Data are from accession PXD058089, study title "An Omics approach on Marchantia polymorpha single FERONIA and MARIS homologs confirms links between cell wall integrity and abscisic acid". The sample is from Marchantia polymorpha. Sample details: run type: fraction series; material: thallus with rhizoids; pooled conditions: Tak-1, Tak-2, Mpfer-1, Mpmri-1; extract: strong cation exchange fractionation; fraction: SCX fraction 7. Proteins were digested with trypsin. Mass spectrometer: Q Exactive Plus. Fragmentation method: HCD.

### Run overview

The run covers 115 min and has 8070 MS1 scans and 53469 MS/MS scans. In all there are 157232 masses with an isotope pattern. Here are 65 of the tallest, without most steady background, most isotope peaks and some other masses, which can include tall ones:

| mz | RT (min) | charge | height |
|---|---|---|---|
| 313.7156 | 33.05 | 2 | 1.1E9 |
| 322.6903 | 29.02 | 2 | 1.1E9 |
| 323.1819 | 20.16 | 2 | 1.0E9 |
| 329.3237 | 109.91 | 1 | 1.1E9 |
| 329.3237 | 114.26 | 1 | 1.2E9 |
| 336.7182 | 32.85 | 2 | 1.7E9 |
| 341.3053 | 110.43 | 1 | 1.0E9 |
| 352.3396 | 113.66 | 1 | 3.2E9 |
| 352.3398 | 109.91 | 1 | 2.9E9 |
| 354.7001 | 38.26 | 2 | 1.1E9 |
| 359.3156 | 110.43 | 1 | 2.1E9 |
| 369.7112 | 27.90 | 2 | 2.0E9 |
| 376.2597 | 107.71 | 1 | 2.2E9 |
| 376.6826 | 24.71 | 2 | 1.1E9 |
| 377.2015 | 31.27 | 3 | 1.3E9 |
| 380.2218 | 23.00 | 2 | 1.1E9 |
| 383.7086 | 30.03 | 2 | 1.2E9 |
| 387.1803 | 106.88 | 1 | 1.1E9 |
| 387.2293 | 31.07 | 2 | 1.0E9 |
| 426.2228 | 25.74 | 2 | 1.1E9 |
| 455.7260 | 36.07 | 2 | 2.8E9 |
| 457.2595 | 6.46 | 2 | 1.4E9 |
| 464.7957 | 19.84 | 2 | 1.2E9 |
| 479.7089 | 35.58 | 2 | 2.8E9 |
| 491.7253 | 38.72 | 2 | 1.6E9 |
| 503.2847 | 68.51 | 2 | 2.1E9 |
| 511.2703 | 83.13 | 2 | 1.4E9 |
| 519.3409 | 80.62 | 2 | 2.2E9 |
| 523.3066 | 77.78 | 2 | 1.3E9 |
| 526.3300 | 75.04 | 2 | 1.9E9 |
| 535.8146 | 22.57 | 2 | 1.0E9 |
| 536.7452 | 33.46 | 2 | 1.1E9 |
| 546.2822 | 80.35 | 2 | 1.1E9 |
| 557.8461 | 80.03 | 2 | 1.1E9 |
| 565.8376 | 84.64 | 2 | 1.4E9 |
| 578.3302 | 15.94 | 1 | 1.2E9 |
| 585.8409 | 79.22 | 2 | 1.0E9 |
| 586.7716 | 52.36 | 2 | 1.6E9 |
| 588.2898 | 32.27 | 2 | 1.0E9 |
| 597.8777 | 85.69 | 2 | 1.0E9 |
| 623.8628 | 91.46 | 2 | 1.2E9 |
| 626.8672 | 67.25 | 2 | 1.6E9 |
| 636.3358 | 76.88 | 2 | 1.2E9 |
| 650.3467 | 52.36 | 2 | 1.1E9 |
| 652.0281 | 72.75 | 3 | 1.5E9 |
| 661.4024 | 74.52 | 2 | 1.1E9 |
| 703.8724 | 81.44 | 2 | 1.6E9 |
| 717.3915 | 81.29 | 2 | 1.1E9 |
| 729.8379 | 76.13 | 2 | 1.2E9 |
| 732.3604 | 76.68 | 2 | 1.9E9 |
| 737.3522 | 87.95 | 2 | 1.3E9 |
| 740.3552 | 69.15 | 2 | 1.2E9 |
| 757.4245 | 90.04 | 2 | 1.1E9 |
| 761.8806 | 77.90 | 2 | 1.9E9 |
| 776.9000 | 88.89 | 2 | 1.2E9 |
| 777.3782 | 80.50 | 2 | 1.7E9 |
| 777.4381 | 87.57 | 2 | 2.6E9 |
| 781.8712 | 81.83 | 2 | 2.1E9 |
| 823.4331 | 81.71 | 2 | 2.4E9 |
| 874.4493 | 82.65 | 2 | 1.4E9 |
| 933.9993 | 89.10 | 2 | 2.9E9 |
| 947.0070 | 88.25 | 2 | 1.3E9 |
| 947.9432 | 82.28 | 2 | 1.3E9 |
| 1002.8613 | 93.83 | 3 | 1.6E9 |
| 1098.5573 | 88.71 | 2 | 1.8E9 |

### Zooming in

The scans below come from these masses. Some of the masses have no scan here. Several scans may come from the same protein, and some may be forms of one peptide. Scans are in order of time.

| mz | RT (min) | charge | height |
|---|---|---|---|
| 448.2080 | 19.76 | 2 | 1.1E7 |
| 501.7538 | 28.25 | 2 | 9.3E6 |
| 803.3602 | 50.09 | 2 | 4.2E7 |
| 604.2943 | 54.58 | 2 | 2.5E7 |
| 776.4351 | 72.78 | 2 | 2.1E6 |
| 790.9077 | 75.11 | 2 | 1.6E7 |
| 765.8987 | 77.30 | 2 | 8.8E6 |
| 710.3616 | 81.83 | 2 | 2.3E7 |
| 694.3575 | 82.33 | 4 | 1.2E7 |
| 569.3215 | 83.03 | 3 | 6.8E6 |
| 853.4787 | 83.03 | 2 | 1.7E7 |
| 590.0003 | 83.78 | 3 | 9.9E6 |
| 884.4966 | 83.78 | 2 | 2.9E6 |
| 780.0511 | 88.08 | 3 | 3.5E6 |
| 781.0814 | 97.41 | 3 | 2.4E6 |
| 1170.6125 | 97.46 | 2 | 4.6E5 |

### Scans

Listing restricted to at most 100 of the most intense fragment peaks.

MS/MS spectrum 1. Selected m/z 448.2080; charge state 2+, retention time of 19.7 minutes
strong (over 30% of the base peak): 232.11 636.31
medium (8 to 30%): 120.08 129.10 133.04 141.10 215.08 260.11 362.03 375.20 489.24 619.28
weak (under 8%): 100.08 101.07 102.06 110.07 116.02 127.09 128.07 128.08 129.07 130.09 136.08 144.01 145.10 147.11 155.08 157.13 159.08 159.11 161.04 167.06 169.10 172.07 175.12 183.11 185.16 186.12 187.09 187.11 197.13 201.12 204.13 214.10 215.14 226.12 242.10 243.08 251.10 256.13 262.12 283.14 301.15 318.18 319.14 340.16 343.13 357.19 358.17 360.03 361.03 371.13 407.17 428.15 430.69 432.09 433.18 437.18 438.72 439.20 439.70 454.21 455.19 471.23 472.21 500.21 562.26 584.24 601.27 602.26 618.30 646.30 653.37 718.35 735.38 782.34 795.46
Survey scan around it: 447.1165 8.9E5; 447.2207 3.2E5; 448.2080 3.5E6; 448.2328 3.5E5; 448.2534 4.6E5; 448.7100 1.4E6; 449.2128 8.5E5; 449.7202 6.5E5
Likeliest peptide: C(cam)VFNGNGK
Certainty: very high, 99%
Assignments: 147.11 (y1), 204.13 (y2), 318.18 (y3), 375.20 (y4), 489.24 (y5), 636.31 (y6), 735.38 (y7), 260.11 (b2), 407.17 (b3), 129.10 (y1-H2O), 130.09 (y1-NH3), 186.12 (y2-H2O), 187.11 (y2-NH3), 301.15 (y3-NH3), 357.19 (y4-H2O), 358.17 (y4-NH3), 472.21 (y5-NH3), 619.28 (y6-NH3), 718.35 (y7-NH3), 242.10 (b2-H2O), 133.04 (a1), 232.11 (a2), 172.07 (internal NG), 262.12 (internal FN), 319.14 (internal FNG), 343.13 (internal NGNG), 433.18 (internal FNGN), 120.08 (immonium F)

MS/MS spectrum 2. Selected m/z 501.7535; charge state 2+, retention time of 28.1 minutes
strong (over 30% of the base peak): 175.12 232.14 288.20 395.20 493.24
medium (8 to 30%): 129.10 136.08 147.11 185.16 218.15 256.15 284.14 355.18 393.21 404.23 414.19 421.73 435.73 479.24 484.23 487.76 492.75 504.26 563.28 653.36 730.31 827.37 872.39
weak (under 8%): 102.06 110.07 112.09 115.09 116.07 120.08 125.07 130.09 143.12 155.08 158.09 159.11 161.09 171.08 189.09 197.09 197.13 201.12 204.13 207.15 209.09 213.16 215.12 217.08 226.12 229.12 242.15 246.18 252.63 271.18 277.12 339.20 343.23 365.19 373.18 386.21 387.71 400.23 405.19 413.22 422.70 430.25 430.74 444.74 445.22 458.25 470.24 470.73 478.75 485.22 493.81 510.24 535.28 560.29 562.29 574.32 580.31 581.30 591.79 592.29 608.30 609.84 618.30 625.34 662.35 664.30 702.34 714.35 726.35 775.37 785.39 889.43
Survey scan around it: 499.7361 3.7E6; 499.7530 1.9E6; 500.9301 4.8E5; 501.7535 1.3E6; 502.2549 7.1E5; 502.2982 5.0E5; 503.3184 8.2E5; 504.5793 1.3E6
Likeliest peptide: unidentified

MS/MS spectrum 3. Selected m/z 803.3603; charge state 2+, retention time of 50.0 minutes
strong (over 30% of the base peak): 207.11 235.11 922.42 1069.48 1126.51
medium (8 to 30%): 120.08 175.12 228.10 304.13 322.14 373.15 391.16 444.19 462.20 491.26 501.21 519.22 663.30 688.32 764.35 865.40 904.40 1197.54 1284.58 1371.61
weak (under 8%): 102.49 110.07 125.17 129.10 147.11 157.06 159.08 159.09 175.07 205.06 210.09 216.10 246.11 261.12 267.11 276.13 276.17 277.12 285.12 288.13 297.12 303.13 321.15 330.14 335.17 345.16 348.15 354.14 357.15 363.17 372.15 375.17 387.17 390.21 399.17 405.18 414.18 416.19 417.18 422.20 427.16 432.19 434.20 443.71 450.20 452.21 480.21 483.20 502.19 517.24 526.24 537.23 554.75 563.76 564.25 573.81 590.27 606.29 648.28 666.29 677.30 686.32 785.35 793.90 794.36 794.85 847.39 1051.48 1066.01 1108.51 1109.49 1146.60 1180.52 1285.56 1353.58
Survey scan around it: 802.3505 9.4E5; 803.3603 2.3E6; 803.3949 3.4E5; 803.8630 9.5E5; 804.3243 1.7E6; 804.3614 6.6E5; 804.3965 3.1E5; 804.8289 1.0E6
Likeliest peptide: SFSSAGFGTTGDTNTR
Certainty: very high, 99%
Assignments: 175.12 (y1), 276.17 (y2), 390.21 (y3), 491.26 (y4), 606.29 (y5), 663.30 (y6), 764.35 (y7), 865.40 (y8), 922.42 (y9), 1069.48 (y10), 1126.51 (y11), 563.76 (y11 2+), 1197.54 (y12), 1284.58 (y13), 1371.61 (y14), 686.32 (y14 2+), 235.11 (b2), 322.14 (b3), 480.21 (b5), 537.23 (b6), 847.39 (y8-H2O), 904.40 (y9-H2O), 1051.48 (y10-H2O), 526.24 (y10-H2O 2+), 1108.51 (y11-H2O), 1109.49 (y11-NH3), 554.75 (y11-H2O 2+), 1180.52 (y12-NH3), 590.27 (y12-H2O 2+), 1353.58 (y14-H2O), 677.30 (y14-H2O 2+), 304.13 (b3-H2O), 391.16 (b4-H2O), 462.20 (b5-H2O), 519.22 (b6-H2O), 666.29 (b7-H2O), 207.11 (a2), 452.21 (a5), 794.36 (p-H2O 2+), 794.85 (p-NH3 2+), 157.06 (internal SS-H2O), 159.08 (internal SA), 175.07 (internal SS), 216.10 (internal TN), 228.10 (internal SSA-H2O), 246.11 (internal SSA), 276.13 (internal AGF), 303.13 (internal SSAG), 363.17 (internal SAGF), 120.08 (immonium F)

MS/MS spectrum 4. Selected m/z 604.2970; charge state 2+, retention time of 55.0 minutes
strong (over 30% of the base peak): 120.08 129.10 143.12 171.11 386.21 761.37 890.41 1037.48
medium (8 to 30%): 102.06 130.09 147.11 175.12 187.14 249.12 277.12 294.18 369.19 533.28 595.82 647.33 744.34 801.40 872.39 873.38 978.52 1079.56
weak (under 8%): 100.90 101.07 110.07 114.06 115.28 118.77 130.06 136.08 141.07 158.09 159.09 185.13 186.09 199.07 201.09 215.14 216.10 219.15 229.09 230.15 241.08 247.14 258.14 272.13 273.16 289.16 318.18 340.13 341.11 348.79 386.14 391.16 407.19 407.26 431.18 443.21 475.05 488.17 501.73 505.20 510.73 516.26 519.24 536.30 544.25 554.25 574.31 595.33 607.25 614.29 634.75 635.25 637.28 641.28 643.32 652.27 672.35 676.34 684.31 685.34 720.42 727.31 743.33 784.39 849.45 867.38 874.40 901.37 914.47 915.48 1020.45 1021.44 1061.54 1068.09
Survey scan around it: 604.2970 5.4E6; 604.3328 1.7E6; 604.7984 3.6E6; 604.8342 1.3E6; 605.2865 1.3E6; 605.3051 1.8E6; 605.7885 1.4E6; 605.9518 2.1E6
Likeliest peptide: AVFENNFPNR
Certainty: very high, 99%
Assignments: 175.12 (y1), 289.16 (y2), 386.21 (y3), 533.28 (y4), 647.33 (y5), 761.37 (y6), 890.41 (y7), 1037.48 (y8), 519.24 (y8 2+), 171.11 (b2), 318.18 (b3), 158.09 (y1-NH3), 272.13 (y2-NH3), 369.19 (y3-NH3), 516.26 (y4-NH3), 744.34 (y6-NH3), 873.38 (y7-NH3), 1020.45 (y8-NH3), 510.73 (y8-NH3 2+), 143.12 (a2), 219.15 (internal VF-CO), 229.09 (internal NN), 247.14 (internal VF), 249.12 (internal FE-CO), 277.12 (internal FE), 391.16 (internal FEN), 505.20 (internal FENN), 102.06 (immonium E), 120.08 (immonium F)

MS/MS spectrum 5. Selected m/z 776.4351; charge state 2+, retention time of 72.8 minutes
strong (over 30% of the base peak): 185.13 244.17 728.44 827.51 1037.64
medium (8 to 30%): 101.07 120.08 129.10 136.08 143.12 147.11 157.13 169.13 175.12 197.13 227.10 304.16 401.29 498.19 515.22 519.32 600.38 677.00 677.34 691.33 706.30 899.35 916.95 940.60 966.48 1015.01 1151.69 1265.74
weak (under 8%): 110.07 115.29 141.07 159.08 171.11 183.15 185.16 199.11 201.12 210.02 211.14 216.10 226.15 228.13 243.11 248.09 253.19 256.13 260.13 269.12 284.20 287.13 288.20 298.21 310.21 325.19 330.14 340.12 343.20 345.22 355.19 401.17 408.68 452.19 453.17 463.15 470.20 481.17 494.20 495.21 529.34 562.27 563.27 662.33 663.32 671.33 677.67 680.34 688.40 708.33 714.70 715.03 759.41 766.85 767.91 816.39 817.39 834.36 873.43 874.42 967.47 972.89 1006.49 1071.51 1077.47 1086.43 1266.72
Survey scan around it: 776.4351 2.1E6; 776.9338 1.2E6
Likeliest peptide: ASQNNPIVQAQLLR
Certainty: very high, 99%
Assignments: 175.12 (y1), 288.20 (y2), 401.29 (y3), 529.34 (y4), 600.38 (y5), 728.44 (y6), 827.51 (y7), 940.60 (y8), 1037.64 (y9), 519.32 (y9 2+), 1151.69 (y10), 1265.74 (y11), 159.08 (b2), 287.13 (b3), 401.17 (b4), 515.22 (b5), 141.07 (b2-H2O), 269.12 (b3-H2O), 498.19 (b5-NH3), 708.33 (b7-NH3), 1006.49 (b10-NH3), 767.91 (p-NH3 2+), 310.21 (internal PIV), 325.19 (internal NPI), 330.14 (internal SQN), 101.07 (immonium Q)

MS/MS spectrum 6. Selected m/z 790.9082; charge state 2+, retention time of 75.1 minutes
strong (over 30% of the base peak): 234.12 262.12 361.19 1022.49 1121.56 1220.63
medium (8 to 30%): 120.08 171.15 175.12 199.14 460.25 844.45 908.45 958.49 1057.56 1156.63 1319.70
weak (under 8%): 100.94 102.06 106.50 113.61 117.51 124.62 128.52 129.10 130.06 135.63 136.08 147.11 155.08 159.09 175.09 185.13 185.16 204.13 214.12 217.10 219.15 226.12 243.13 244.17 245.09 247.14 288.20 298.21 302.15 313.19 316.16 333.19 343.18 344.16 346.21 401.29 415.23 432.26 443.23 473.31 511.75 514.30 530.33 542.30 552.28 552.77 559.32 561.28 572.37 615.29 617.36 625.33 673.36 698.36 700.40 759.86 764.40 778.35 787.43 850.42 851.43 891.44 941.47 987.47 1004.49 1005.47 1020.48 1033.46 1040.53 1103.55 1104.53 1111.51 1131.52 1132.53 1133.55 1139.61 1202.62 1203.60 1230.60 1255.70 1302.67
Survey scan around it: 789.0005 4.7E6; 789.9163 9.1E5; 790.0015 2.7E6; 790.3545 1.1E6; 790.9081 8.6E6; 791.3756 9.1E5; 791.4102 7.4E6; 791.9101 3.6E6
Likeliest peptide: NFVVVNGSM(ox)SELIR
Certainty: very high, 99%
Assignments: 175.12 (y1), 288.20 (y2), 401.29 (y3), 530.33 (y4), 617.36 (y5), 764.40 (y6), 851.43 (y7), 908.45 (y8), 1022.49 (y9), 511.75 (y9 2+), 1121.56 (y10), 561.28 (y10 2+), 1220.63 (y11), 1319.70 (y12), 262.12 (b2), 361.19 (b3), 460.25 (b4), 559.32 (b5), 673.36 (b6), 700.40 (y6-CH4SO), 787.43 (y7-CH4SO), 844.45 (y8-CH4SO), 958.49 (y9-CH4SO), 1004.49 (y9-H2O), 1005.47 (y9-NH3), 1057.56 (y10-CH4SO), 1103.55 (y10-H2O), 1104.53 (y10-NH3), 552.28 (y10-H2O 2+), 552.77 (y10-NH3 2+), 1156.63 (y11-CH4SO), 1202.62 (y11-H2O), 1203.60 (y11-NH3), 1255.70 (y12-CH4SO), 1302.67 (y12-NH3), 245.09 (b2-NH3), 343.18 (b3-H2O), 344.16 (b3-NH3), 443.23 (b4-NH3), 542.30 (b5-NH3), 234.12 (a2), 333.19 (a3), 432.26 (a4), 171.15 (internal VV-CO), 199.14 (internal VV), 214.12 (internal VN), 219.15 (internal FV-CO), 243.13 (internal EL), 247.14 (internal FV), 298.21 (internal VVV), 313.19 (internal VVN), 346.21 (internal FVV), 102.06 (immonium E), 120.08 (immonium F)

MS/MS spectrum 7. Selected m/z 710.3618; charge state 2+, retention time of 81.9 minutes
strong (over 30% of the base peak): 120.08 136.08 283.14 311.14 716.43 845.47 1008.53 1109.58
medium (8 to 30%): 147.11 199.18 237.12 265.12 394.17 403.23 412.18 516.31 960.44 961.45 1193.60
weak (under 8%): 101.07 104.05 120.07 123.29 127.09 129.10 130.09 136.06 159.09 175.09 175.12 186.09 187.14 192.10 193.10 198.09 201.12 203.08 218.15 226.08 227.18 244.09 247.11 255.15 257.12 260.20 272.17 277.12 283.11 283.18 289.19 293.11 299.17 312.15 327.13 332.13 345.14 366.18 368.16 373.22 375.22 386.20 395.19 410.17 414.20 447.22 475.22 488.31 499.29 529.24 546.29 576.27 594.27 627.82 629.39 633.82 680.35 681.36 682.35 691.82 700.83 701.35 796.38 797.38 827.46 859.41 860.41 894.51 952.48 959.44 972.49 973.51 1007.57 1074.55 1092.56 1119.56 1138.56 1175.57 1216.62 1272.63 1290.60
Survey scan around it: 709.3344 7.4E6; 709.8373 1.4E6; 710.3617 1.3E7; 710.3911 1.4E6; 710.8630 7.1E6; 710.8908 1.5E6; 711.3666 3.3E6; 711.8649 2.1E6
Likeliest peptide: FYTYESLINAAK
Certainty: very high, 99%
Assignments: 147.11 (y1), 218.15 (y2), 289.19 (y3), 403.23 (y4), 516.31 (y5), 629.39 (y6), 716.43 (y7), 845.47 (y8), 1008.53 (y9), 1109.58 (y10), 311.14 (b2), 412.18 (b3), 129.10 (y1-H2O), 130.09 (y1-NH3), 201.12 (y2-NH3), 386.20 (y4-NH3), 499.29 (y5-NH3), 827.46 (y8-H2O), 1092.56 (y10-NH3), 546.29 (y10-H2O 2+), 627.82 (y11-H2O 2+), 394.17 (b3-H2O), 283.14 (a2), 701.35 (p-H2O 2+), 186.09 (internal NA), 199.18 (internal LI-CO), 227.18 (internal LI), 237.12 (internal YT-CO), 247.11 (internal YT-H2O), 257.12 (internal NAA), 265.12 (internal YT), 293.11 (internal YE), 299.17 (internal INA), 120.08 (immonium F), 136.08 (immonium Y)

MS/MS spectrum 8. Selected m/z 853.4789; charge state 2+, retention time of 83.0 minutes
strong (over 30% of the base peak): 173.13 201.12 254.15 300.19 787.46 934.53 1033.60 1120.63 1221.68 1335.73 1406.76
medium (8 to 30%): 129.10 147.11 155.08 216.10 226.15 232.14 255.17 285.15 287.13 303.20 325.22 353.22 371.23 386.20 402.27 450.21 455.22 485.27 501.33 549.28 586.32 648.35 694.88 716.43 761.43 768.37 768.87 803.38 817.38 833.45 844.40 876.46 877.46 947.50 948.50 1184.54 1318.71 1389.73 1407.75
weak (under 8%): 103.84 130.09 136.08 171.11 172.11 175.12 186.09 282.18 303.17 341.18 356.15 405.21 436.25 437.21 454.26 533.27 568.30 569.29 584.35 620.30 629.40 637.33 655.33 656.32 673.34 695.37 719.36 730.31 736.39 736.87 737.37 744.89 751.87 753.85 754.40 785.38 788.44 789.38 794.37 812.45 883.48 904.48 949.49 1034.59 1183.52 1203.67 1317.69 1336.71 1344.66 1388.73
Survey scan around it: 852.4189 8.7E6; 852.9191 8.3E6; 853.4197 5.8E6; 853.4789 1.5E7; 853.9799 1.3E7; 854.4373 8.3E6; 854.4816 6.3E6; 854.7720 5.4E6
Likeliest peptide: SLVANTSVFASQVVGVK
Certainty: very high, 99%
Assignments: 147.11 (y1), 303.20 (y3), 402.27 (y4), 501.33 (y5), 629.40 (y6), 716.43 (y7), 787.46 (y8), 934.53 (y9), 1033.60 (y10), 1120.63 (y11), 1221.68 (y12), 1335.73 (y13), 1406.76 (y14), 201.12 (b2), 300.19 (b3), 371.23 (b4), 485.27 (b5), 586.32 (b6), 129.10 (y1-H2O), 130.09 (y1-NH3), 1203.67 (y12-H2O), 1389.73 (y14-NH3), 694.88 (y14-H2O 2+), 695.37 (y14-NH3 2+), 282.18 (b3-H2O), 353.22 (b4-H2O), 568.30 (b6-H2O), 569.29 (b6-NH3), 655.33 (b7-H2O), 656.32 (b7-NH3), 173.13 (a2), 171.11 (internal VA), 186.09 (internal AN), 216.10 (internal NT), 285.15 (internal VAN), 287.13 (internal ANT), 386.20 (internal VANT), 405.21 (internal SVFA)

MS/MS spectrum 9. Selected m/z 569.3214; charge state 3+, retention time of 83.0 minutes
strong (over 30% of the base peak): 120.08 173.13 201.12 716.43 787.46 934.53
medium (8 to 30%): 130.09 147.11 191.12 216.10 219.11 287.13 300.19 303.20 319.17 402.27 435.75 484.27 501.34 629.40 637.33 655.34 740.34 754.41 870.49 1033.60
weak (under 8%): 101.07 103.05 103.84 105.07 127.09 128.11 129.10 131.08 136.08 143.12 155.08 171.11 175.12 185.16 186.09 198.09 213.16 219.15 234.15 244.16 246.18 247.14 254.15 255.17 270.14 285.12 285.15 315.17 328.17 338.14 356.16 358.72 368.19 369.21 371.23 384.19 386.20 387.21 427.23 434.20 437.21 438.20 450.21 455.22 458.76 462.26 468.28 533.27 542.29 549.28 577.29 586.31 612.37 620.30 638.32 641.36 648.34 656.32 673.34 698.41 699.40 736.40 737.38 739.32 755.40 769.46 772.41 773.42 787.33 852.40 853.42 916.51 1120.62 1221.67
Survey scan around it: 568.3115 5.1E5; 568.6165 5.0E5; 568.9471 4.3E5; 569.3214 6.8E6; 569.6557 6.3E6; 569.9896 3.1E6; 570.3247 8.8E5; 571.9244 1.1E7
Same neutral mass as scan 8, at another charge and at about the same time. The peaks in common include that scan's y5, y6, y7, y8, y9, y10, y11 and y12.
Likeliest peptide: SLVANTSVFASQVVGVK
Certainty: very high, 99%
Assignments: 147.11 (y1), 246.18 (y2), 303.20 (y3), 402.27 (y4), 501.34 (y5), 629.40 (y6), 716.43 (y7), 358.72 (y7 2+), 787.46 (y8), 934.53 (y9), 1033.60 (y10), 1120.62 (y11), 1221.67 (y12), 201.12 (b2), 300.19 (b3), 371.23 (b4), 586.31 (b6), 673.34 (b7), 772.41 (b8), 129.10 (y1-H2O), 130.09 (y1-NH3), 612.37 (y6-NH3), 698.41 (y7-H2O), 699.40 (y7-NH3), 769.46 (y8-H2O), 916.51 (y9-H2O), 458.76 (y9-H2O 2+), 655.34 (b7-H2O), 656.32 (b7-NH3), 754.41 (b8-H2O), 755.40 (b8-NH3), 173.13 (a2), 143.12 (internal VA-CO), 171.11 (internal VA), 185.16 (internal LV-CO), 186.09 (internal AN), 191.12 (internal FA-CO), 198.09 (internal NT-H2O), 213.16 (internal LV), 216.10 (internal NT), 219.11 (internal FA), 219.15 (internal VF-CO), 247.14 (internal VF), 285.15 (internal VAN), 287.13 (internal ANT), 315.17 (internal SQV), 386.20 (internal VANT), 434.20 (internal FASQ), 101.07 (immonium Q), 120.08 (immonium F)

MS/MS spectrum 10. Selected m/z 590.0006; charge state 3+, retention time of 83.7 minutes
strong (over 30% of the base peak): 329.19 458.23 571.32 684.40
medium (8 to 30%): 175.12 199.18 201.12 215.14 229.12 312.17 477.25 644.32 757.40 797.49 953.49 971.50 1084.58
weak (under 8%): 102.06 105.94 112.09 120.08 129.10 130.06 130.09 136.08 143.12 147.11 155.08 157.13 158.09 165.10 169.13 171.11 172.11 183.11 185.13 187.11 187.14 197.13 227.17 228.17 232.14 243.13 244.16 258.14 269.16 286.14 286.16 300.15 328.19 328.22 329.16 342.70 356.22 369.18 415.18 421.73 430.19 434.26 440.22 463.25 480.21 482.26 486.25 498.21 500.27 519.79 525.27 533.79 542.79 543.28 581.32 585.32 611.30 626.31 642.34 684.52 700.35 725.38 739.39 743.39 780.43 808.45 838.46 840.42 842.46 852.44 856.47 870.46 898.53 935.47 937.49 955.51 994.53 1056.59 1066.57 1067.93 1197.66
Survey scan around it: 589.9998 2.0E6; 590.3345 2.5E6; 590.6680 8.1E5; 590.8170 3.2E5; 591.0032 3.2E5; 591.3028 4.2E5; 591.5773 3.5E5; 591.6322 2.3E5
Likeliest peptide: DLVKEN(deam)GLTLIIEPGR
Certainty: very high, 99%
Assignments: 175.12 (y1), 232.14 (y2), 329.19 (y3), 165.10 (y3 2+), 458.23 (y4), 571.32 (y5), 286.16 (y5 2+), 684.40 (y6), 342.70 (y6 2+), 797.49 (y7), 898.53 (y8), 229.12 (b2), 328.19 (b3), 585.32 (b5), 700.35 (b6), 870.46 (b8), 971.50 (b9), 486.25 (b9 2+), 1084.58 (b10), 542.79 (b10 2+), 1197.66 (b11), 158.09 (y1-NH3), 312.17 (y3-NH3), 440.22 (y4-H2O), 852.44 (b8-H2O), 953.49 (b9-H2O), 477.25 (b9-H2O 2+), 1066.57 (b10-H2O), 533.79 (b10-H2O 2+), 201.12 (a2), 842.46 (a8), 1056.59 (a10), 143.12 (internal GL-CO), 155.08 (internal PG), 171.11 (internal GL), 187.14 (internal LT-CO), 197.13 (internal LT-H2O), 199.18 (internal LI-CO), 215.14 (internal LT), 227.17 (internal LI), 228.17 (internal VK), 243.13 (internal IE), 258.14 (internal KE), 286.14 (internal N(deam)GL), 328.22 (internal LTL), 356.22 (internal IIE), 415.18 (internal EN(deam)GL), 430.19 (internal KEN(deam)G), 102.06 (immonium E), 112.09 (immonium R-NH3)

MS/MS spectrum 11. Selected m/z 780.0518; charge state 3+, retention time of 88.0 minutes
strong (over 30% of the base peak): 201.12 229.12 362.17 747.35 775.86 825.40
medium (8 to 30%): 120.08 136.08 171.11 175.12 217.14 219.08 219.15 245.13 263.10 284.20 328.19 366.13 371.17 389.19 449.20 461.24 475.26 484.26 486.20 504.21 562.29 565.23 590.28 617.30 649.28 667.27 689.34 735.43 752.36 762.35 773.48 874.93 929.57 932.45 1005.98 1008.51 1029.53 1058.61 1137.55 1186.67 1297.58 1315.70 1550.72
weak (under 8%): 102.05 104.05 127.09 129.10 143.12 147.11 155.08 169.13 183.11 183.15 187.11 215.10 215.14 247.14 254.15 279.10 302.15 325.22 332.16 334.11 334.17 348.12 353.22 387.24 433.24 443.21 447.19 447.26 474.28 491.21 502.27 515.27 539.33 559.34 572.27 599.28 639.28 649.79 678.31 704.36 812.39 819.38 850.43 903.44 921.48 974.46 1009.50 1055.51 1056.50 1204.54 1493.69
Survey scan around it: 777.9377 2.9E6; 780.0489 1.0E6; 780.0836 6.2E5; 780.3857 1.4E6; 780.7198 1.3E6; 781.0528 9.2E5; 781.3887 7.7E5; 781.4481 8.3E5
Likeliest peptide: VEVFDVVGPVC(cam)ESADFLGKDR
Certainty: very high, 99%
Assignments: 175.12 (y1), 850.43 (y7), 921.48 (y8), 461.24 (y8 2+), 1008.51 (y9), 1137.55 (y10), 1297.58 (y11), 1493.69 (y13), 747.35 (y13 2+), 1550.72 (y14), 775.86 (y14 2+), 825.40 (y15 2+), 874.93 (y16 2+), 932.45 (y17 2+), 1005.98 (y18 2+), 1055.51 (y19 2+), 229.12 (b2), 328.19 (b3), 475.26 (b4), 590.28 (b5), 689.34 (b6), 572.27 (b5-H2O), 201.12 (a2), 447.26 (a4), 127.09 (internal GP-CO), 143.12 (internal LG-CO), 155.08 (internal GP), 171.11 (internal LG), 187.11 (internal DV-CO), 215.10 (internal DV), 219.15 (internal VF-CO), 247.14 (internal VF), 254.15 (internal VGP), 263.10 (internal FD), 353.22 (internal VVGP), 362.17 (internal VFD), 486.20 (internal PVC(cam)E), 491.21 (internal EVFD), 102.05 (immonium E), 120.08 (immonium F)

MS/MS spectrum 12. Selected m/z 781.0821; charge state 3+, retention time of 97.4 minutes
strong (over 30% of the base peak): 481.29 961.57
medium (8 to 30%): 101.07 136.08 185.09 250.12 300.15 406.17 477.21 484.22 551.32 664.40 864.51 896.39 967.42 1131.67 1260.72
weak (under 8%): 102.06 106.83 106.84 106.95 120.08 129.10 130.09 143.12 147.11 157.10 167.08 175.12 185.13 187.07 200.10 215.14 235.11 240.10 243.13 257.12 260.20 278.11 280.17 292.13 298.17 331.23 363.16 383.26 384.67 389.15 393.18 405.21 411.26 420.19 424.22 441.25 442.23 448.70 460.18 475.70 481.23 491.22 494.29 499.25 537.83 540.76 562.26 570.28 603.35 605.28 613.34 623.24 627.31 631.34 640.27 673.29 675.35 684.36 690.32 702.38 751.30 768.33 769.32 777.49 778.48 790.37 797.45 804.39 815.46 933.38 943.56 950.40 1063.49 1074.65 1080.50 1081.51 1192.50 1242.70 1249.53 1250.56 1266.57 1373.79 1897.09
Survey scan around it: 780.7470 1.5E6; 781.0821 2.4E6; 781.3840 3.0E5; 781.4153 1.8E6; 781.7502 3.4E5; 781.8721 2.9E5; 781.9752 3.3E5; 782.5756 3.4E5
Likeliest peptide: NYQAYQQALEGLPSIIGYAIK at M+1
Certainty: very high, 99%
Assignments: 147.11 (y1), 260.20 (y2), 331.23 (y3), 494.29 (y4), 551.32 (y5), 664.40 (y6), 777.49 (y7), 864.51 (y8), 961.57 (y9), 481.29 (y9 2+), 1074.65 (y10), 537.83 (y10 2+), 1131.67 (y11), 1260.72 (y12), 1373.79 (y13), 278.11 (b2), 406.17 (b3), 477.21 (b4), 640.27 (b5), 768.33 (b6), 896.39 (b7), 967.42 (b8), 1080.50 (b9), 1266.57 (b11), 129.10 (y1-H2O), 130.09 (y1-NH3), 943.56 (y9-H2O), 1242.70 (y12-H2O), 389.15 (b3-NH3), 460.18 (b4-NH3), 623.24 (b5-NH3), 751.30 (b6-NH3), 950.40 (b8-NH3), 1063.49 (b9-NH3), 250.12 (a2), 157.10 (internal PS-CO), 167.08 (internal PS-H2O), 185.09 (internal PS), 185.13 (internal AL), 187.07 (internal EG), 200.10 (internal QA), 215.14 (internal LE-CO), 235.11 (internal AY), 243.13 (internal LE), 257.12 (internal QQ), 280.17 (internal LPS-H2O), 292.13 (internal YQ), 298.17 (internal LPS), 300.15 (internal LEG), 363.16 (internal YQA), 405.21 (internal IGYA), 411.26 (internal LPSI), 420.19 (internal YQQ), 441.25 (internal QQAL), 442.23 (internal QALE), 491.22 (internal QAYQ), 631.34 (internal PSIIGY), 101.07 (immonium Q), 102.06 (immonium E), 136.08 (immonium Y), 1081.51 (b9 iso1)

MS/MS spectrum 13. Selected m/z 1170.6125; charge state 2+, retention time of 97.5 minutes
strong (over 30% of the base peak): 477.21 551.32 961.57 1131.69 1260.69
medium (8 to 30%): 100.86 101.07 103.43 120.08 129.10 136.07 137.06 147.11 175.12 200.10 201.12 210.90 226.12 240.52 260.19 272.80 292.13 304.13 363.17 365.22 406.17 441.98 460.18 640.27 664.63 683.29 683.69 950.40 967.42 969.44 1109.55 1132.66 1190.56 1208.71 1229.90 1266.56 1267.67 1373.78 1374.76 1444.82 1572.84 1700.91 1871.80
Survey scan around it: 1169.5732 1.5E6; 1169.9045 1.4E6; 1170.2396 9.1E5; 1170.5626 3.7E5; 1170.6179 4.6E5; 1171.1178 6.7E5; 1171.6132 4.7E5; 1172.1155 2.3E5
Likeliest peptide: NYQAYQQALEGLPSIIGYAIK
Certainty: very high, 99%
Assignments: 147.11 (y1), 260.19 (y2), 551.32 (y5), 961.57 (y9), 1260.69 (y12), 1373.78 (y13), 1444.82 (y14), 406.17 (b3), 477.21 (b4), 640.27 (b5), 967.42 (b8), 1266.56 (b11), 129.10 (y1-H2O), 460.18 (b4-NH3), 950.40 (b8-NH3), 200.10 (internal QA), 201.12 (internal SI), 292.13 (internal YQ), 363.17 (internal YQA), 101.07 (immonium Q), 136.07 (immonium Y)

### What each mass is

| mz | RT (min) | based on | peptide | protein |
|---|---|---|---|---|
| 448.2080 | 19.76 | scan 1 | C(cam)VFNGNGK | diaminopimelate decarboxylase (A0AAF6ALD7) |
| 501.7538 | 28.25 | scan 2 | unknown | - |
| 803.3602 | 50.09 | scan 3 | SFSSAGFGTTGDTNTR | Chitin-binding type-1 domain-containing protein (A0A176WR48) |
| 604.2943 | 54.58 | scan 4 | AVFENNFPNR | Chitin-binding type-1 domain-containing protein (A0A176WR48) |
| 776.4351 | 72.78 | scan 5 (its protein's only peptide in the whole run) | ASQNNPIVQAQLLR | Nucleotide exchange factor Fes1 domain-containing protein (A0AAF6BED4) (rests on one peptide) |
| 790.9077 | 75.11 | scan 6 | NFVVVNGSM(ox)SELIR | diaminopimelate decarboxylase (A0AAF6ALD7) |
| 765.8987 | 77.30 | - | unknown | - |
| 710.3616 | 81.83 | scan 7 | FYTYESLINAAK | Chitin-binding type-1 domain-containing protein (A0A176WR48) |
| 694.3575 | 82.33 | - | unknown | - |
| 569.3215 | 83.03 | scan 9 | SLVANTSVFASQVVGVK | diaminopimelate decarboxylase (A0AAF6ALD7) |
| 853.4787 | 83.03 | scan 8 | SLVANTSVFASQVVGVK | diaminopimelate decarboxylase (A0AAF6ALD7) |
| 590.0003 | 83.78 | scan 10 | DLVKEN(deam)GLTLIIEPGR | diaminopimelate decarboxylase (A0AAF6ALD7) |
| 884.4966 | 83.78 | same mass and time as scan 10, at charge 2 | DLVKEN(deam)GLTLIIEPGR | diaminopimelate decarboxylase (A0AAF6ALD7) |
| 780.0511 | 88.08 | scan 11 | VEVFDVVGPVC(cam)ESADFLGKDR | diaminopimelate decarboxylase (A0AAF6ALD7) |
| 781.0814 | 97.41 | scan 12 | NYQAYQQALEGLPSIIGYAIK at M+1 | diaminopimelate decarboxylase (A0AAF6ALD7) |
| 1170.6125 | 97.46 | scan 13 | NYQAYQQALEGLPSIIGYAIK | diaminopimelate decarboxylase (A0AAF6ALD7) |

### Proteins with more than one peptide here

- Scans 1, 6, 8, 9, 10, 11, 12 and 13: 6 peptides of diaminopimelate decarboxylase (Mp_1g04250, A0AAF6ALD7). These scans cover residues 138-158, 197-204, 359-391, 397-410 and 432-452 of its 515 residues.
- Scans 3, 4 and 7: 3 peptides of Chitin-binding type-1 domain-containing protein (AXG93_2841s1240, A0A176WR48). These scans cover residues 77-86 and 89-116 of its 294 residues.